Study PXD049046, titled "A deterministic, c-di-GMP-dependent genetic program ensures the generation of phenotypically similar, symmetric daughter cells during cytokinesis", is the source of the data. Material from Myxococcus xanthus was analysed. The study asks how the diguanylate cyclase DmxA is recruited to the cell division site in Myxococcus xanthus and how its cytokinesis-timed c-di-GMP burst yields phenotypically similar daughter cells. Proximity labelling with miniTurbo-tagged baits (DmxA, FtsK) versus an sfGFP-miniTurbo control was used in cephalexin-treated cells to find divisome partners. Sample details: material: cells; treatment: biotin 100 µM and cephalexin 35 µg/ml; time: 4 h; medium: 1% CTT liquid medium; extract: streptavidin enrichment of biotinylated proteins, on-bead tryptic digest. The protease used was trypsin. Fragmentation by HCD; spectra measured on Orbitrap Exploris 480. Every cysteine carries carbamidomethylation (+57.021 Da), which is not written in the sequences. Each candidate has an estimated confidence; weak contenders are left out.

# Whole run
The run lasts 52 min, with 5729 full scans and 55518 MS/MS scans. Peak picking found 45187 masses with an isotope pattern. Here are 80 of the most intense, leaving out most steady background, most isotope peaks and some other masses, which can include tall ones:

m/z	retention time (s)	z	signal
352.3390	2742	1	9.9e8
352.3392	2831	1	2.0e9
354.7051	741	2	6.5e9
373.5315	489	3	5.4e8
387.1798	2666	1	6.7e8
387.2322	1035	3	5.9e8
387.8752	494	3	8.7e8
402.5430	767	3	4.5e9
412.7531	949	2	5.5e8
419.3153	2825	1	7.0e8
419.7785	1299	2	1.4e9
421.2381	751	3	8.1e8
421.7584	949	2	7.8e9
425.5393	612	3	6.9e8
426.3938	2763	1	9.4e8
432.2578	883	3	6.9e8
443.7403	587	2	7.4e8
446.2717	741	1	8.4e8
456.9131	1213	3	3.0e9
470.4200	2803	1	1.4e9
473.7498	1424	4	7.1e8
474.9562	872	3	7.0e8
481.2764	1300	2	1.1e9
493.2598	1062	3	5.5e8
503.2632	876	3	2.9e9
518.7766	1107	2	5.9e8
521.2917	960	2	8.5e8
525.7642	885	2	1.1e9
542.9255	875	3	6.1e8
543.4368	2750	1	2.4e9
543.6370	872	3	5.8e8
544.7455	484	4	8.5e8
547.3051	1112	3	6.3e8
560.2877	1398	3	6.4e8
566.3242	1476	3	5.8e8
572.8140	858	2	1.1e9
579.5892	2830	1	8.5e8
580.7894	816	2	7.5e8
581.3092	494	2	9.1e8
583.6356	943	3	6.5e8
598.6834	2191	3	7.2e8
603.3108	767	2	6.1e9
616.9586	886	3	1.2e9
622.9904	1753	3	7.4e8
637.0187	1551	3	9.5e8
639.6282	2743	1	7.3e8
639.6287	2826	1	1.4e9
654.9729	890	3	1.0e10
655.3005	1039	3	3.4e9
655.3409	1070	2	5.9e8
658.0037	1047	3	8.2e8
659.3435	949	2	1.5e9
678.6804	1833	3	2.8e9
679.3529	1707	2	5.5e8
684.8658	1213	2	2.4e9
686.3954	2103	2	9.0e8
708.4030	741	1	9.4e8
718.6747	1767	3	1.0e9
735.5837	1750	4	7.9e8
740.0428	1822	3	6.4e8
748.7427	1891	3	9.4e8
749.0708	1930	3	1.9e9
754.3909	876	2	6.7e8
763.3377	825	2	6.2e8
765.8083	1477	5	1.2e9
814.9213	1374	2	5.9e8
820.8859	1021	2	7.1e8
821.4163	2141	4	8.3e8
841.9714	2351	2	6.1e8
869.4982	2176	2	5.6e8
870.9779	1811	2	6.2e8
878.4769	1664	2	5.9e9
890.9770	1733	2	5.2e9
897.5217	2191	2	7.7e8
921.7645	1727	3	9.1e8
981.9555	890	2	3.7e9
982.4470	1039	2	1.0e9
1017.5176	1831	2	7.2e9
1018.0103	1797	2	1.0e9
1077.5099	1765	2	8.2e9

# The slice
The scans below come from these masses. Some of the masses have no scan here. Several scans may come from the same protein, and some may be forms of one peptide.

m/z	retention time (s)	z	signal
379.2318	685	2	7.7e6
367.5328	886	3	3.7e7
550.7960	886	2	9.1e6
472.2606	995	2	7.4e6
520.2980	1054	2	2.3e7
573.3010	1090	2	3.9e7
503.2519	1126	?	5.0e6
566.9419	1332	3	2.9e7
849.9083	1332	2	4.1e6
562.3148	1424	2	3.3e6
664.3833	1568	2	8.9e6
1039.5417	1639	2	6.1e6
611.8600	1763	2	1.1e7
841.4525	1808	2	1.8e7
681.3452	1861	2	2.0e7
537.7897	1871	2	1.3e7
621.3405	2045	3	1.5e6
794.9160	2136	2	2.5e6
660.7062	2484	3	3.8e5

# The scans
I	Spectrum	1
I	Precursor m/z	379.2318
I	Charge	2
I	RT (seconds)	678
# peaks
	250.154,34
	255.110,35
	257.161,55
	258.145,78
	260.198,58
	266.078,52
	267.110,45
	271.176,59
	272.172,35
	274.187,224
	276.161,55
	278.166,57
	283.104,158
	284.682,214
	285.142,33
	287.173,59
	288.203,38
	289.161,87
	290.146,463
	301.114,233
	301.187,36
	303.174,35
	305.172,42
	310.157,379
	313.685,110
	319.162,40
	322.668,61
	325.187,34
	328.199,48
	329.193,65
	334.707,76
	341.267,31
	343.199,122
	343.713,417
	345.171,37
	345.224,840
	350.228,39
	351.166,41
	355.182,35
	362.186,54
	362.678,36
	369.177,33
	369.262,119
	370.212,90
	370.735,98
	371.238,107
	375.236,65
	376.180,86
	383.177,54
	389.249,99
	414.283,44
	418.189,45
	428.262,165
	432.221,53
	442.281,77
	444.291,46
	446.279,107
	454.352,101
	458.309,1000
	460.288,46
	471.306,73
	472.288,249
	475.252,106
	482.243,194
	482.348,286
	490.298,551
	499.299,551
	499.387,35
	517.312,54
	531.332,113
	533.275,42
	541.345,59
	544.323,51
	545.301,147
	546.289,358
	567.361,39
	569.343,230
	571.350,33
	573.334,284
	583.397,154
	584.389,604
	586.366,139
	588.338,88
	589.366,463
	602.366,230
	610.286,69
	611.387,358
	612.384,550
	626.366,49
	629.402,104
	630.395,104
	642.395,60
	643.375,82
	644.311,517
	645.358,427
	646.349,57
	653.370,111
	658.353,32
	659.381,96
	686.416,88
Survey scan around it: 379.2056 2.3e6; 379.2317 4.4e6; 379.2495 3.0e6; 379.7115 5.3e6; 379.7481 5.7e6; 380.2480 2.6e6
Top candidate: APVTTLR
Certainty: 85%
From: Nucleoside triphosphate pyrophosphohydrolase (MXAN_4741, Q1D370)
Annotated peaks: 250.154 b3-H2O; 271.176 y2-NH3; 288.203 y2; 334.707 y6-H2O(2+); 343.713 y6(2+); 371.238 y3-H2O; 389.249 y3; 472.288 y4-H2O; 490.298 y4; 571.350 y5-H2O; 589.366 y5; 686.416 y6

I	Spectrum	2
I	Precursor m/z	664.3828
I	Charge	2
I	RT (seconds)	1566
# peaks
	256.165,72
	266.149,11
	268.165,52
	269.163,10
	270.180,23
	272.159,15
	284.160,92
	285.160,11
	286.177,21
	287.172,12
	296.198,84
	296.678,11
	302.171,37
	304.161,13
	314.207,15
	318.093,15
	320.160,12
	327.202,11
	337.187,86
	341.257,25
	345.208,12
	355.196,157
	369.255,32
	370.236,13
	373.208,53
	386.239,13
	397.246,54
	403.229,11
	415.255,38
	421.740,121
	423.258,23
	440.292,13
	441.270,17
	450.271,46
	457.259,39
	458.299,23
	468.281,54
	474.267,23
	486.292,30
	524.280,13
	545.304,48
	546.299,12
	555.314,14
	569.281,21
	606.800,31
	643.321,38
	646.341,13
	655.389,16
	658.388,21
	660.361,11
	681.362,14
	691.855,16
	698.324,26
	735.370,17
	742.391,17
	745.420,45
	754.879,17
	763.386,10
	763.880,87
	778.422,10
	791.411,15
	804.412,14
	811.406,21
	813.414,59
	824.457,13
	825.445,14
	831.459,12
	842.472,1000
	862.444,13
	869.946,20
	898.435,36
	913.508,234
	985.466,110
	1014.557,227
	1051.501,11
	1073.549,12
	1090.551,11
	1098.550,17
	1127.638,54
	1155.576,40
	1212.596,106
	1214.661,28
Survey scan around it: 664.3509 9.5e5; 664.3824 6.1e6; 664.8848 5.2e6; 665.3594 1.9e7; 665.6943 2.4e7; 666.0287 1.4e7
Top candidate: LSLTAPSLAAVER
Certainty: 99%
From: Nucleoside triphosphate pyrophosphohydrolase (MXAN_4741, Q1D370)
Annotated peaks: 268.165 int LTA-H2O; 272.159 int SLA; 284.160 int SLT-H2O; 286.177 int LTA; 296.198 b3-H2O; 302.171 int SLT; 304.161 y2; 314.207 b3; 373.208 int SLTA; 397.246 b4-H2O; 403.229 y3; 415.255 b4; 421.740 y8(2+); 457.259 y9(2+); 458.299 a5; 468.281 b5-H2O; 474.267 y4; 486.292 b5; 545.304 y5; 555.314 y11-H2O(2+); 658.388 y6; 745.420 y7; 824.457 y8-H2O; 825.445 y8-NH3; 842.472 y8; 913.508 y9; 1014.557 y10; 1127.638 y11
Likely also present: VGVIVGSGIGGISSLEEQHR (3+, m/z 665.36): 256.165 b3; 569.281 y4; 698.324 y5; 811.406 y6; 898.435 y7; 985.466 y8; 1098.550 y9; 1155.576 y10; 1212.596 y11

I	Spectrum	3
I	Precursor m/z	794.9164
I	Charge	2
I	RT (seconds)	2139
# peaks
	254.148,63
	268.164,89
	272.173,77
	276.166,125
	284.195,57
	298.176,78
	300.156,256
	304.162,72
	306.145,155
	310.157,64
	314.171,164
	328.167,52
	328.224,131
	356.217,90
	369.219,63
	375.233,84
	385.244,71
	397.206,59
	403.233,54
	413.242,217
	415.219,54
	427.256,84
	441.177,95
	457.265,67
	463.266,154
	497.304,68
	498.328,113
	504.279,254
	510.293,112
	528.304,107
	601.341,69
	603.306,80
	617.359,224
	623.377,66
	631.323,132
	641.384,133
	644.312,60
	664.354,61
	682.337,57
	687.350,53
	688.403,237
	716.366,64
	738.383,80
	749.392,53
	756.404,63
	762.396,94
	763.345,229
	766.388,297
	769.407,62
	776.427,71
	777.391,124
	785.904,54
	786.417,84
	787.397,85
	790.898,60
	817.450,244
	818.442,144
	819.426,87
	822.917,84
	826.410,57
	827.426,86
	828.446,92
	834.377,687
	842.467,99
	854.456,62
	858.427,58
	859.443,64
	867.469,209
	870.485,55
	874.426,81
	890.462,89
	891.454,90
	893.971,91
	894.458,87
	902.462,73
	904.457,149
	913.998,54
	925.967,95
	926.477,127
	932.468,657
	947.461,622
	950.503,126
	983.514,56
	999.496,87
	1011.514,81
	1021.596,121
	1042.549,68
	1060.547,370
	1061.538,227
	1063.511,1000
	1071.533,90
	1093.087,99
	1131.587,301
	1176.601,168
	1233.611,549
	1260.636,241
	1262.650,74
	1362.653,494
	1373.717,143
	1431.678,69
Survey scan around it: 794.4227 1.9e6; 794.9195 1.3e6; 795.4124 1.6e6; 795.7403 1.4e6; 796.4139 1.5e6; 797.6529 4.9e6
Top candidate: LLEGLMDEAIEVTR
Certainty: 99%
From: Sigma-54 dependent transcriptional regulator, Fis family (MXAN_4020, Q1D574)
Annotated peaks: 276.166 y2; 300.156 int LEG; 314.171 int EAI; 328.224 a3; 356.217 b3; 375.233 y3; 385.244 a4; 413.242 b4; 504.279 y4; 617.359 y5; 688.403 y6; 738.383 y13(2+); 785.904 p-H2O(2+); 786.417 p-NH3(2+); 817.450 y7; 932.468 y8; 1063.511 y9; 1176.601 y10; 1233.611 y11; 1362.653 y12

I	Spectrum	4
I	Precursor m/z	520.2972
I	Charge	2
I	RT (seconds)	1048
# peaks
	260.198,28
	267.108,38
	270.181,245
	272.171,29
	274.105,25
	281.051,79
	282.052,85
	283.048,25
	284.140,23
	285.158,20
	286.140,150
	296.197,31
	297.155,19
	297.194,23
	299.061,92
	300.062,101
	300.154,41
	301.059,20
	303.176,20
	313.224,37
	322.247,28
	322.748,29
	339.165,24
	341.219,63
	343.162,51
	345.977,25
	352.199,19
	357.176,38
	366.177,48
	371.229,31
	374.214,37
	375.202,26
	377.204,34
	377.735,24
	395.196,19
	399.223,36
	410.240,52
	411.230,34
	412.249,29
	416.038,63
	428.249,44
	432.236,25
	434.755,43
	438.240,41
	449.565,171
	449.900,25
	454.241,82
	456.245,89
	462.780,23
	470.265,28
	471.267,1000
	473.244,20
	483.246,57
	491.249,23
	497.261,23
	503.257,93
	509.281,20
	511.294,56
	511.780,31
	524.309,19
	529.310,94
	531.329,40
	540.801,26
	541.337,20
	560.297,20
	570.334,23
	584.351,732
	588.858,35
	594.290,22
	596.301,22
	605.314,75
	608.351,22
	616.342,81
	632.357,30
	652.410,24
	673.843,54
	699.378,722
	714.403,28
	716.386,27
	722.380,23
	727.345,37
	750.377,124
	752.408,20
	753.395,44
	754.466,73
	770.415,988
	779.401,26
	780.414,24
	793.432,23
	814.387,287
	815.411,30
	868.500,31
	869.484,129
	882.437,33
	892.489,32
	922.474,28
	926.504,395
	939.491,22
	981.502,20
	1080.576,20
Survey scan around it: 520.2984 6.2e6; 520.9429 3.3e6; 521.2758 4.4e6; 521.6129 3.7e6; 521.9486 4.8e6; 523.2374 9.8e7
Top candidate: LGVADLPAQR
Certainty: 99%
From: Nucleoside triphosphate pyrophosphohydrolase (MXAN_4741, Q1D370)
Annotated peaks: 270.181 b3; 286.140 int VAD; 297.155 int PAQ; 300.154 int ADL; 303.176 y2; 313.224 a4; 341.219 b4; 343.162 int GVAD; 374.214 y3; 399.223 int VADL; 410.240 int LPAQ; 428.249 a5; 454.241 y4-NH3; 456.245 b5; 471.267 y4; 511.294 p-H2O(2+); 511.780 p-NH3(2+); 584.351 y5; 699.378 y6; 752.408 y7-H2O; 753.395 y7-NH3; 770.415 y7; 869.484 y8; 926.504 y9
Likely also present: LTHEVVEHLQEAR (3+, m/z 520.94): 352.199 b3; 503.257 y4; 616.342 y5; 882.437 y7; 1080.576 y9

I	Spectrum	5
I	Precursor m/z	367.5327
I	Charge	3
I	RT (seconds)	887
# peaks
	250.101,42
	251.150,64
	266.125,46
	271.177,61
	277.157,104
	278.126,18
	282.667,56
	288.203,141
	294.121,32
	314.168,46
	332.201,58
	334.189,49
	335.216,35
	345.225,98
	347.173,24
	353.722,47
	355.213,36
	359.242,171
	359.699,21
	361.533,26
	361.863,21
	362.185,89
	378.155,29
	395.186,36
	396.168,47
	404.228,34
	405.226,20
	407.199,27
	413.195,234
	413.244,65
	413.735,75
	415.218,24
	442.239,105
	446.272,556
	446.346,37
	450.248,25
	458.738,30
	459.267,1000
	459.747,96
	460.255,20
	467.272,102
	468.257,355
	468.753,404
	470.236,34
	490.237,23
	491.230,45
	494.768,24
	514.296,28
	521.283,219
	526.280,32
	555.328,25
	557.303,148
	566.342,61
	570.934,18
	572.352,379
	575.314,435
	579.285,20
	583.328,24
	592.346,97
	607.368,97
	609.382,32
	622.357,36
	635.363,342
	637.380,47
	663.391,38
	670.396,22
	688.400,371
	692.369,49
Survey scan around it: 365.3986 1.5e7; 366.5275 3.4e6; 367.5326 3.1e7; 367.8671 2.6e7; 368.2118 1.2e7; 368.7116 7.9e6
Top candidate: FQHIESALR
Certainty: 99%
From: Nucleoside triphosphate pyrophosphohydrolase (MXAN_4741, Q1D370)
Annotated peaks: 251.150 int HI; 266.125 int QH; 271.177 y2-NH3; 288.203 y2; 359.242 y3; 361.533 p-H2O(3+); 361.863 p-NH3(3+); 395.186 b3-H2O; 396.168 b3-NH3; 404.228 y7-H2O(2+); 407.199 b7(2+); 413.195 b3; 446.272 y4; 468.257 y8-H2O(2+); 468.753 y8-NH3(2+); 526.280 b4; 557.303 y5-H2O; 575.314 y5; 670.396 y6-H2O; 688.400 y6

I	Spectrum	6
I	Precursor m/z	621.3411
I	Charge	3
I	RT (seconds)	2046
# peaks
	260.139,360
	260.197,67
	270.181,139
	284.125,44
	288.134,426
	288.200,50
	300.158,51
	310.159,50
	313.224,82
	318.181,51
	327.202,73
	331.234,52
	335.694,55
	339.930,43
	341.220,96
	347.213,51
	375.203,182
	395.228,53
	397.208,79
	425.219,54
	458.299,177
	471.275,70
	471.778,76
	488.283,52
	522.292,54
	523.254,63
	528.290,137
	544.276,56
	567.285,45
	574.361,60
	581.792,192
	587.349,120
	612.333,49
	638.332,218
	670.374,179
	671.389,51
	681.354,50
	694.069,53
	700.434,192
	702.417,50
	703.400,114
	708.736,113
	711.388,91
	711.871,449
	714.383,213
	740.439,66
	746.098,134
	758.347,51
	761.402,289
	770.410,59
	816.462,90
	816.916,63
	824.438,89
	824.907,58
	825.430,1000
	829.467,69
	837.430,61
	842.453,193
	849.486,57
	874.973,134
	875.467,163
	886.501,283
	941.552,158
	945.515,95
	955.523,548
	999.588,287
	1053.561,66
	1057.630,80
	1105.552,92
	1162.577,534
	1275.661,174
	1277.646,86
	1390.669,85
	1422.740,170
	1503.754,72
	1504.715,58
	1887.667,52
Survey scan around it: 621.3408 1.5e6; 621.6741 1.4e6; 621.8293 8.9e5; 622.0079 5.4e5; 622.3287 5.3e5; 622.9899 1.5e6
Top candidate: LVGAVFLGCELEKDALK
Certainty: 99%
From: Rossmann fold nucleotide-binding protein (MXAN_2885, Q1D8C7)
Annotated peaks: 260.197 y2; 270.181 b3; 313.224 y3-H2O; 318.181 int AVF; 327.202 int VGAV; 331.234 y3; 341.220 b4; 375.203 int GAVF; 544.276 y9-H2O(2+); 574.361 y5; 581.792 y10(2+); 587.349 b6; 638.332 y11(2+); 700.434 b7; 703.400 y6; 711.871 y12(2+); 761.402 y13(2+); 816.916 y15-NH3(2+); 825.430 y15(2+); 874.973 y16(2+); 875.467 y16(2+)+i; 945.515 y8; 1105.552 y9; 1162.577 y10; 1275.661 y11; 1422.740 y12

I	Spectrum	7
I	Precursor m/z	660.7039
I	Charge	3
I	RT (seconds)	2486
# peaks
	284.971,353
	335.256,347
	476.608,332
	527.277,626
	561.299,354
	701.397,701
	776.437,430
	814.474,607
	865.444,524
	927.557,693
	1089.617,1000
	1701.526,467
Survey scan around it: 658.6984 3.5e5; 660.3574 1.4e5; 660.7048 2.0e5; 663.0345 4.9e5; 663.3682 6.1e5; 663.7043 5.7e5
Top candidate: HLSAGVGFANVIIQGLDLR
Certainty: 60%
From: Rossmann fold nucleotide-binding protein (MXAN_2885, Q1D8C7), if the peptide is right
Annotated peaks: 527.277 b11(2+); 701.397 y6; 814.474 y7; 927.557 y8

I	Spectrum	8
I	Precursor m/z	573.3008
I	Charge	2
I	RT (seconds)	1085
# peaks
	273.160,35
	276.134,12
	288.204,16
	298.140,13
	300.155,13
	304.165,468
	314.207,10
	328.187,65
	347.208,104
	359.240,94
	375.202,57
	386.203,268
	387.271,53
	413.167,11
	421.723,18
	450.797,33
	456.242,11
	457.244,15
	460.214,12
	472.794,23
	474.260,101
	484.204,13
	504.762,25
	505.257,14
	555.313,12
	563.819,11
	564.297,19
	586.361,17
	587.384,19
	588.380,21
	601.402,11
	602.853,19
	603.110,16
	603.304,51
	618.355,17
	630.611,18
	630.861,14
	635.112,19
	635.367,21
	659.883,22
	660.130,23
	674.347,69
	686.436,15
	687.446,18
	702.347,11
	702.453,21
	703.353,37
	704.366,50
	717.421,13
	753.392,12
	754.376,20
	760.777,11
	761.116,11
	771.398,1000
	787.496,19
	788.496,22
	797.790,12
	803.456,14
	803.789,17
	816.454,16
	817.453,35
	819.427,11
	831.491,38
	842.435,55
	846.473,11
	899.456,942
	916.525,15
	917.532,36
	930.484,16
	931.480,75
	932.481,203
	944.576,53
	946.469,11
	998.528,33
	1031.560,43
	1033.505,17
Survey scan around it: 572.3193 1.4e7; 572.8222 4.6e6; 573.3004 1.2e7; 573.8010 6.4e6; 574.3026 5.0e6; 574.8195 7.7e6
Top candidate: FVGAPAEDALR
Certainty: 99%
From: Nucleoside triphosphate pyrophosphohydrolase (MXAN_4741, Q1D370)
Annotated peaks: 288.204 y2; 298.140 int PAE; 300.155 int DAL; 304.165 b3; 347.208 a4; 359.240 y3; 375.202 b4; 386.203 y7(2+); 413.167 int PAED; 421.723 y8(2+); 457.244 y4-NH3; 484.204 int PAEDA; 564.297 p-H2O(2+); 603.304 y5; 674.347 y6; 753.392 y7-H2O; 754.376 y7-NH3; 771.398 y7; 842.435 y8; 899.456 y9; 998.528 y10

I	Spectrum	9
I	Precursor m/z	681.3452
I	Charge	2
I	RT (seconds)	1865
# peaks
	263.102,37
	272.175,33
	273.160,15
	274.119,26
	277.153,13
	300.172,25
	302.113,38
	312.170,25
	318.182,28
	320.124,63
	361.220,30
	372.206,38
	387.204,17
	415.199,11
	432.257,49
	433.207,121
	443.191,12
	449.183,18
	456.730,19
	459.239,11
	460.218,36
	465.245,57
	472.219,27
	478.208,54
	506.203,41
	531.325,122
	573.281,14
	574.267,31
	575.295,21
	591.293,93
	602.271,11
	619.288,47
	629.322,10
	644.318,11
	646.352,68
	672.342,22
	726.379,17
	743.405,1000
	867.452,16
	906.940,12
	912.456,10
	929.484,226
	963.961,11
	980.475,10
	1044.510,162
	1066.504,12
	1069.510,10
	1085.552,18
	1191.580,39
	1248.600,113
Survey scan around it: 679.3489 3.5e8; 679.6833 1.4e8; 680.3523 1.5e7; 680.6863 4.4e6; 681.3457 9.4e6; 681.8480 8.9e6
Top candidate: IGFDWPDVASVR
Certainty: 99%
From: Nucleoside triphosphate pyrophosphohydrolase (MXAN_4741, Q1D370)
Annotated peaks: 263.102 int FD; 274.119 int DW-CO; 300.172 b3-H2O; 302.113 int DW; 318.182 b3; 320.124 int GFD; 361.220 y3; 372.206 y7(2+); 415.199 b4-H2O; 432.257 y4; 433.207 b4; 449.183 int FDW; 456.730 y8-NH3(2+); 465.245 y8(2+); 506.203 int GFDW; 531.325 y5; 591.293 a5; 619.288 b5; 629.322 y6-NH3; 646.352 y6; 672.342 p-H2O(2+); 726.379 y7-NH3; 743.405 y7; 912.456 y8-NH3; 929.484 y8; 1044.510 y9; 1191.580 y10; 1248.600 y11

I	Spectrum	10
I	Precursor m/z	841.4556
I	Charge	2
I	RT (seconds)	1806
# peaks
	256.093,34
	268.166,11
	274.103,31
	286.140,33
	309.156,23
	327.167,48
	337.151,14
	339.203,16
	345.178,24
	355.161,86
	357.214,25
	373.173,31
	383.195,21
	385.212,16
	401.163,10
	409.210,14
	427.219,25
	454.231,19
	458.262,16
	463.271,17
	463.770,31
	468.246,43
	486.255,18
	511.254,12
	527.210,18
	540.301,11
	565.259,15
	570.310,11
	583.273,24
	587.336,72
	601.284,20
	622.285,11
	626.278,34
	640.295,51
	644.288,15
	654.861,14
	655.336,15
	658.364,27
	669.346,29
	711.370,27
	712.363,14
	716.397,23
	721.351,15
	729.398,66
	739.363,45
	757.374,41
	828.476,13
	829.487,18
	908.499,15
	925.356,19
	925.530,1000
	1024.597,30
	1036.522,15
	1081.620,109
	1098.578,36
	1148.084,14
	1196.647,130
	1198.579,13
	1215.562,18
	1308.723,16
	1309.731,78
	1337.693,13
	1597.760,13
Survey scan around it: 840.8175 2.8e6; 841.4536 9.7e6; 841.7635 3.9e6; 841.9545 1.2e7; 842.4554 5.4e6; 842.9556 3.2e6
Top candidate: EGSVLDGVPVAAPALMR
Certainty: 90%
From: Nucleoside triphosphate pyrophosphohydrolase (MXAN_4741, Q1D370)
Annotated peaks: 256.093 b3-H2O; 268.166 int PVA; 274.103 b3; 339.203 int PVAA; 345.178 a4; 355.161 b4-H2O; 357.214 int GSVL; 373.173 b4; 458.262 a5; 463.271 y9(2+); 468.246 b5-H2O; 486.255 b5; 570.310 y5-NH3; 583.273 b6-H2O; 587.336 y5; 601.284 b6; 640.295 b7-H2O; 739.363 b8-H2O; 757.374 b8; 828.476 y8; 908.499 y9-NH3; 925.530 y9; 1024.597 y10; 1081.620 y11; 1196.647 y12; 1309.731 y13
Likely also present: DIGYIEAHGTGTPLGDPIEVEALR (3+, m/z 841.76): 286.140 b3; 716.397 y6; 1098.578 y10; 1215.562 b12; 1308.723 y12; 1597.760 b16

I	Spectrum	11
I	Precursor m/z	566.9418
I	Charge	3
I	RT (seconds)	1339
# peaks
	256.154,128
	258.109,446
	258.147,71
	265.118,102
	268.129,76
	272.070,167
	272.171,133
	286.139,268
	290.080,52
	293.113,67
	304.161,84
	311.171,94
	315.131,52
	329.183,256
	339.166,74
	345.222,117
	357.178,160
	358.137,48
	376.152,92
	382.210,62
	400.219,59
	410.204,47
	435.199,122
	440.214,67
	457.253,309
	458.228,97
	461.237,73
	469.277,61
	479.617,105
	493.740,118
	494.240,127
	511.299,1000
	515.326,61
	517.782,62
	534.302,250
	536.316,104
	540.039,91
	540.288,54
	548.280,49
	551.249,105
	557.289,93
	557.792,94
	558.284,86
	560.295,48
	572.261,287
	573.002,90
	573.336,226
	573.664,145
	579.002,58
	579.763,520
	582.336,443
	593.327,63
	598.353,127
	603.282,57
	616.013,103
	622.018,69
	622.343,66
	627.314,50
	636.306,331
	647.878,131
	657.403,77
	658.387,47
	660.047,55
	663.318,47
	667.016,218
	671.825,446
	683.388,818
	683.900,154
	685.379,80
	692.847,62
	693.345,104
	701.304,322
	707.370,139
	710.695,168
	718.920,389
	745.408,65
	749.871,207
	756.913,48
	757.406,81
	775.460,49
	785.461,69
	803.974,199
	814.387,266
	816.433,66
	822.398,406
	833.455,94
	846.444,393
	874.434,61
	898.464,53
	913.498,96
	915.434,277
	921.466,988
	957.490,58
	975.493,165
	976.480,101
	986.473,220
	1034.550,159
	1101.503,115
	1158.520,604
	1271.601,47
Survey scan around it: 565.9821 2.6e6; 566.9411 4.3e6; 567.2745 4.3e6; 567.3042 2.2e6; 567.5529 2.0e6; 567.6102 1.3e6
Top candidate: AEGVALGDATLEHMER
Certainty: 99%
From: Nucleoside triphosphate pyrophosphohydrolase (MXAN_4741, Q1D370)
Annotated peaks: 258.109 b3; 268.129 int EGV-H2O; 286.139 int EGV; 304.161 y2; 329.183 a4; 339.166 b4-H2O; 357.178 b4; 410.204 b5-H2O; 435.199 y3; 493.740 y8(2+); 494.240 y8(2+)+i; 551.249 y9(2+); 572.261 y4; 579.763 y10(2+); 636.306 y11(2+); 663.318 y12-NH3(2+); 671.825 y12(2+); 701.304 y5; 749.871 y14(2+); 814.387 y6; 915.434 y7; 986.473 y8; 1101.503 y9; 1158.520 y10; 1271.601 y11
Likely also present: VLVDNFGIEK (2+, m/z 567.31): 593.327 y5; 707.370 y6; 822.398 y7; 921.466 y8; 1034.550 y9

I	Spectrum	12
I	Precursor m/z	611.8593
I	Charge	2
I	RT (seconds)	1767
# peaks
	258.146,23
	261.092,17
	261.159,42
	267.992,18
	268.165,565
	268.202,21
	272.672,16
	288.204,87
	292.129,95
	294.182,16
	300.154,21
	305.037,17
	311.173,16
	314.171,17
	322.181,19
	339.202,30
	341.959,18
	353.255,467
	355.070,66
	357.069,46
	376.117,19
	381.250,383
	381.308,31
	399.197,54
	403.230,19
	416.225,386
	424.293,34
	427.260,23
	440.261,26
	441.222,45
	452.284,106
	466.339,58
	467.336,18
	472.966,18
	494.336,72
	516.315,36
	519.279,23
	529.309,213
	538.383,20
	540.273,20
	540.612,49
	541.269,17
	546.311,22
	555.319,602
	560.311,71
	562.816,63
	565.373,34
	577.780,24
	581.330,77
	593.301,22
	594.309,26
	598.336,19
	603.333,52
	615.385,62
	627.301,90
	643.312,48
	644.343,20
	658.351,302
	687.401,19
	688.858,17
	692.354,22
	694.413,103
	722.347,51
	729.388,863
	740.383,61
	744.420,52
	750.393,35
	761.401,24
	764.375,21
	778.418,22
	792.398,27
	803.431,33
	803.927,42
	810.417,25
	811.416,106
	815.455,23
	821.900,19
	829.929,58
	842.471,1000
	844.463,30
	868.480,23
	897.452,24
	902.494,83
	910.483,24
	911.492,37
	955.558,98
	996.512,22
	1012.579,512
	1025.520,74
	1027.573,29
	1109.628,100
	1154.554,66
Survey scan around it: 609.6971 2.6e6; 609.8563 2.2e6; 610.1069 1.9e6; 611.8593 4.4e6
Top candidate: LPGILAEIPGSR
Certainty: 99%
From: Nucleoside triphosphate pyrophosphohydrolase (MXAN_4741, Q1D370)
Annotated peaks: 268.165 b3; 314.171 int LAE; 353.255 a4; 381.250 b4; 399.197 y4-NH3; 416.225 y4; 452.284 int PGILA; 466.339 a5; 494.336 b5; 529.309 y5; 546.311 y11-H2O(2+); 555.319 y11(2+); 565.373 b6; 581.330 int PGILAE; 658.351 y6; 694.413 b7; 729.388 y7; 842.471 y8; 955.558 y9; 1012.579 y10; 1109.628 y11
Likely also present: GYAVSAMEDVALWHER (3+, m/z 611.96): 292.129 b3; 441.222 y3; 627.301 y4; 740.383 y5; 811.416 y6; 910.483 y7; 1025.520 y8; 1154.554 y9

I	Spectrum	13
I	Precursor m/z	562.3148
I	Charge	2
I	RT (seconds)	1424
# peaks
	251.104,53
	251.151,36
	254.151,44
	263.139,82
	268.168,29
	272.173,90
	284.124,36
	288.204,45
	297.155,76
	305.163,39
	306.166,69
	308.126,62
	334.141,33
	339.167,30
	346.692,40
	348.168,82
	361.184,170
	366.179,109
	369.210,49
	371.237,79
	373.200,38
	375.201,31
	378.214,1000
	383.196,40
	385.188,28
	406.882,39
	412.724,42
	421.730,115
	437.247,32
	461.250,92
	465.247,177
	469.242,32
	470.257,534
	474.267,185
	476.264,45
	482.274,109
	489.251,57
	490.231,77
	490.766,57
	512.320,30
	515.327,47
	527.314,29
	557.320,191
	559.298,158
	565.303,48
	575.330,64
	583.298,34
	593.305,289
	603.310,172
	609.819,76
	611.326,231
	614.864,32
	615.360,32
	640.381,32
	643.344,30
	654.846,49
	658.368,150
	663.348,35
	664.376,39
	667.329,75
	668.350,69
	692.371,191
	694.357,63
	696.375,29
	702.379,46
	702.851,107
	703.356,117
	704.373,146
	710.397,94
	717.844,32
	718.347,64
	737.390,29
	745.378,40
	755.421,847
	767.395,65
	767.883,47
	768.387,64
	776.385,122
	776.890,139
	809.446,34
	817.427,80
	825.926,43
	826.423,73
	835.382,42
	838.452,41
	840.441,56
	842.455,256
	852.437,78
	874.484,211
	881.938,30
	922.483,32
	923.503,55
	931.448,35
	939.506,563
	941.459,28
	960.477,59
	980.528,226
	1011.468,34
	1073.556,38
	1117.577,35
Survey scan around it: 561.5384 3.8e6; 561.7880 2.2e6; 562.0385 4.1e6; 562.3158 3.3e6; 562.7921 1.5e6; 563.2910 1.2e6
Top candidate: ALPSPTWVPR
Certainty: 99%
From: Nucleoside triphosphate pyrophosphohydrolase (MXAN_4741, Q1D370)
Annotated peaks: 272.173 y2; 369.210 b4; 371.237 y3; 378.214 y6(2+); 383.196 int PSPT; 385.188 int PTW; 412.724 y7-H2O(2+); 421.730 y7(2+); 461.250 y8-H2O(2+); 470.257 y8(2+); 557.320 y4; 658.368 y5; 755.421 y6; 842.455 y7; 922.483 y8-NH3; 939.506 y8
Likely also present: HVEVQVFADTHGNVVHLGER (4+, m/z 561.54): 361.184 y3; 366.179 b3; 465.247 b4; 474.267 y4; 593.305 b5; 611.326 y5; 692.371 b6; 710.397 y6; 923.503 y8; 980.528 y9

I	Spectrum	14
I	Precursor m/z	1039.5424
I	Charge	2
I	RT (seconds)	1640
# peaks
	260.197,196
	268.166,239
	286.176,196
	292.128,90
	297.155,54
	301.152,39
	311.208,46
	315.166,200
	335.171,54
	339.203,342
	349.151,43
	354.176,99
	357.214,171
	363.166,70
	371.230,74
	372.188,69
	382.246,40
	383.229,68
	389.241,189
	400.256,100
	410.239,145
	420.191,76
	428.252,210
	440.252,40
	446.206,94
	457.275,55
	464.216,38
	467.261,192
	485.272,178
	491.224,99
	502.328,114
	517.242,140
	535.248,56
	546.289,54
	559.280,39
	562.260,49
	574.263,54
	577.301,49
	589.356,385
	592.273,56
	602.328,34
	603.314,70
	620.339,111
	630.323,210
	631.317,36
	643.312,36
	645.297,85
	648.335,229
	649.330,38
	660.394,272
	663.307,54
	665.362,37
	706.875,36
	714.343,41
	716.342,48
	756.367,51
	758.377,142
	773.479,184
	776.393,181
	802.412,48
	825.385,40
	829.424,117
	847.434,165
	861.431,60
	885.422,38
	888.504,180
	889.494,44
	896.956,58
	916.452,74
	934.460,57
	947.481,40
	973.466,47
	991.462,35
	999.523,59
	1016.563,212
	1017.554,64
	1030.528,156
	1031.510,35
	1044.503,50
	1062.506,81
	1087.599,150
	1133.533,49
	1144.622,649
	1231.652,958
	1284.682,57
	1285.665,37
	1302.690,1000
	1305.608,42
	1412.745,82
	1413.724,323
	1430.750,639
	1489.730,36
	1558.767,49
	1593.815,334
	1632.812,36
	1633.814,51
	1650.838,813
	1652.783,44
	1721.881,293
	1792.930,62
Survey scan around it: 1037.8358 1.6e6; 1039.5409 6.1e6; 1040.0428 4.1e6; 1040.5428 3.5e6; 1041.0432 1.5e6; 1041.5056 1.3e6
Top candidate: ALTAAGYQASGAQDLASLELK
Certainty: 99%
From: Chemotactic response regulator (frzZ, Q50869)
Annotated peaks: 260.197 y2; 268.166 b3-H2O; 286.176 b3; 292.128 int YQ; 301.152 int TAAG; 339.203 b4-H2O; 349.151 int GYQ; 357.214 b4; 363.166 int YQA; 371.230 y3-H2O; 389.241 y3; 400.256 a5; 410.239 b5-H2O; 420.191 int AGYQ; 428.252 b5; 457.275 a6; 467.261 b6-H2O; 485.272 b6; 502.328 y4; 589.356 y5; 620.339 a7; 630.323 b7-H2O; 648.335 b7; 660.394 y6; 706.875 y14-H2O(2+); 758.377 b8-H2O; 773.479 y7; 776.393 b8; 829.424 b9-H2O; 847.434 b9; 861.431 y17(2+); 888.504 y8; 896.956 y18(2+); 916.452 b10-H2O; 934.460 b10; 947.481 y19(2+); 973.466 b11-H2O; 1016.563 y9; 1030.528 p-H2O(2+); 1044.503 b12-H2O; 1087.599 y10; 1144.622 y11; 1231.652 y12; 1284.682 y13-H2O; 1285.665 y13-NH3; 1302.690 y13; 1305.608 b14; 1412.745 y14-H2O; 1413.724 y14-NH3; 1430.750 y14; 1489.730 b16; 1558.767 b17-H2O; 1593.815 y15; 1632.812 y16-H2O; 1633.814 y16-NH3; 1650.838 y16; 1721.881 y17

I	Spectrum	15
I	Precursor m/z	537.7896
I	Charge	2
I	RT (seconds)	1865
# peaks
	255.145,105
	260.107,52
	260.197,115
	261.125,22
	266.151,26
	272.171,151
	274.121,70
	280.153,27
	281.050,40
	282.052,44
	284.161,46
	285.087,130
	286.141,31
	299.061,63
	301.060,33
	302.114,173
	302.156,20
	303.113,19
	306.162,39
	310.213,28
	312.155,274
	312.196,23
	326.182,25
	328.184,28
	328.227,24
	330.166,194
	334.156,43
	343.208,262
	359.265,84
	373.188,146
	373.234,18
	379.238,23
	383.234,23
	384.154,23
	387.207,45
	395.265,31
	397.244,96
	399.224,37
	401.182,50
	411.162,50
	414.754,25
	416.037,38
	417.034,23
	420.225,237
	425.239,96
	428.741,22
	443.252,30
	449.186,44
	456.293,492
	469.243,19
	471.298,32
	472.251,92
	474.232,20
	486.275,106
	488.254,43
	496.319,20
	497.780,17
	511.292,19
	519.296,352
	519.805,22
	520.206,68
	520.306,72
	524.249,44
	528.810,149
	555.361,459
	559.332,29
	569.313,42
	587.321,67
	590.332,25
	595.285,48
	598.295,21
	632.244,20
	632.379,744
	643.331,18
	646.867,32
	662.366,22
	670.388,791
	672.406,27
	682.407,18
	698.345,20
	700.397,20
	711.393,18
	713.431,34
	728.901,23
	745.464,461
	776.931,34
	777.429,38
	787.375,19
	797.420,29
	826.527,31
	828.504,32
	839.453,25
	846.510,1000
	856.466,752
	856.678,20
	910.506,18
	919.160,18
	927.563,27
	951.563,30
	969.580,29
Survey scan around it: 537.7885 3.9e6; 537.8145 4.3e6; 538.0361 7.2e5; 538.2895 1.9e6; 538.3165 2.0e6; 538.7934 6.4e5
Top candidate: AFWDVLAPR
Certainty: 99%
From: Nucleoside triphosphate pyrophosphohydrolase (MXAN_4741, Q1D370)
Annotated peaks: 255.145 y2-NH3; 272.171 y2; 326.182 y3-NH3; 328.184 int DVL; 343.208 y3; 399.224 int DVLA; 401.182 int WDV; 420.225 y7-NH3(2+); 428.741 y7(2+); 456.293 y4; 555.361 y5; 670.388 y6; 856.466 y7
Likely also present: DLTLICVLK (2+, m/z 537.81): 260.197 y2; 330.166 b3; 359.265 y3; 443.252 b4; 519.296 y4; 632.379 y5; 745.464 y6; 846.510 y7

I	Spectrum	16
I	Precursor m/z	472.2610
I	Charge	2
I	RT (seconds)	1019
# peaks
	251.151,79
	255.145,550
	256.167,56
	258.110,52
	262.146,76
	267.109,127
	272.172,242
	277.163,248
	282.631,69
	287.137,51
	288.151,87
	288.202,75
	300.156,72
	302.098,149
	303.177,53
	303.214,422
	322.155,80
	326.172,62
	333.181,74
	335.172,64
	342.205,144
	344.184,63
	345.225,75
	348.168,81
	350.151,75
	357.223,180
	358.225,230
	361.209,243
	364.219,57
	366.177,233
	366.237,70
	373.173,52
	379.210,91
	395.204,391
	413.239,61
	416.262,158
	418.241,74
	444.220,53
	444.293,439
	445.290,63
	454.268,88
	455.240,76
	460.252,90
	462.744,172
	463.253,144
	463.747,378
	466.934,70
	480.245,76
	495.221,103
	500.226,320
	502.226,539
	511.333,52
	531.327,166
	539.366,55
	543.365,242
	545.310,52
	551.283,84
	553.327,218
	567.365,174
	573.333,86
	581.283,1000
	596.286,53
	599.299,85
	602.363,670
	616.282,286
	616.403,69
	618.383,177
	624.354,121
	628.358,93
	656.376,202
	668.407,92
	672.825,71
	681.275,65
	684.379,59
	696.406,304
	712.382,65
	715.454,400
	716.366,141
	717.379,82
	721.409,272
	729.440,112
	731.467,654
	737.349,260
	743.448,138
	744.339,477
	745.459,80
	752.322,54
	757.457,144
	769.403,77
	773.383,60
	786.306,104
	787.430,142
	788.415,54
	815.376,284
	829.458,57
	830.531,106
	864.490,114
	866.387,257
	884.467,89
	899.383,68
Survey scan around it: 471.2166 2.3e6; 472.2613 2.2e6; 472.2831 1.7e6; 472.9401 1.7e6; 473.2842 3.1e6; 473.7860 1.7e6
Top candidate: RMPDVLGR
Certainty: 60%
From: DNA gyrase subunit B (gyrB, Q1DFM8), if the peptide is right
Annotated peaks: 288.151 b2; 300.156 b5(2+); 345.225 y3; 444.293 y4; 463.253 p-H2O(2+); 463.747 p-NH3(2+); 500.226 b4; 581.283 b5-H2O; 599.299 b5; 656.376 y6; 712.382 b6; 769.403 b7
Likely also present: SRLPLEPAHIQR (3+, m/z 472.94): 303.177 y2; 357.223 b3; 416.262 y3; 567.365 b5; 624.354 y5; 696.406 b6; 721.409 y6; 864.490 b8

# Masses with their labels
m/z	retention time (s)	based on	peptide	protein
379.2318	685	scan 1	APVTTLR	Nucleoside triphosphate pyrophosphohydrolase (Q1D370)
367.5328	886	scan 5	FQHIESALR	Nucleoside triphosphate pyrophosphohydrolase (Q1D370)
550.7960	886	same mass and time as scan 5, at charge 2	FQHIESALR	Nucleoside triphosphate pyrophosphohydrolase (Q1D370)
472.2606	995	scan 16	RMPDVLGR (uncertain)	gyrB, if the peptide is right
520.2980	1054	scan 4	LGVADLPAQR	Nucleoside triphosphate pyrophosphohydrolase (Q1D370)
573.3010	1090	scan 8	FVGAPAEDALR	Nucleoside triphosphate pyrophosphohydrolase (Q1D370)
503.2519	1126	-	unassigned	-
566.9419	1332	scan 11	AEGVALGDATLEHMER	Nucleoside triphosphate pyrophosphohydrolase (Q1D370)
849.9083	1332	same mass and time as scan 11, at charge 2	AEGVALGDATLEHMER	Nucleoside triphosphate pyrophosphohydrolase (Q1D370)
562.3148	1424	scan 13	ALPSPTWVPR	Nucleoside triphosphate pyrophosphohydrolase (Q1D370)
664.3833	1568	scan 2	LSLTAPSLAAVER	Nucleoside triphosphate pyrophosphohydrolase (Q1D370)
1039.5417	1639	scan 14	ALTAAGYQASGAQDLASLELK	frzZ
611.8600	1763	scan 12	LPGILAEIPGSR	Nucleoside triphosphate pyrophosphohydrolase (Q1D370)
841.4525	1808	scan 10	EGSVLDGVPVAAPALMR	Nucleoside triphosphate pyrophosphohydrolase (Q1D370)
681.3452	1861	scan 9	IGFDWPDVASVR	Nucleoside triphosphate pyrophosphohydrolase (Q1D370)
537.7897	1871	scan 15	AFWDVLAPR	Nucleoside triphosphate pyrophosphohydrolase (Q1D370)
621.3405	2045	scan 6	LVGAVFLGCELEKDALK	Rossmann fold nucleotide-binding protein (Q1D8C7)
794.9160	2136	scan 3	LLEGLMDEAIEVTR	Sigma-54 dependent transcriptional regulator, Fis family (Q1D574)
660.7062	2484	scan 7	HLSAGVGFANVIIQGLDLR (uncertain)	Rossmann fold nucleotide-binding protein (Q1D8C7), if the peptide is right

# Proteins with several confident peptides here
- Scans 1, 2, 4, 5, 8, 9, 10, 11, 12, 13 and 15: 11 peptides of Nucleoside triphosphate pyrophosphohydrolase (MXAN_4741, Q1D370). These scans cover residues 142-158, 169-180, 219-229, 239-263, 274-309 and 346-370 of its 396 residues.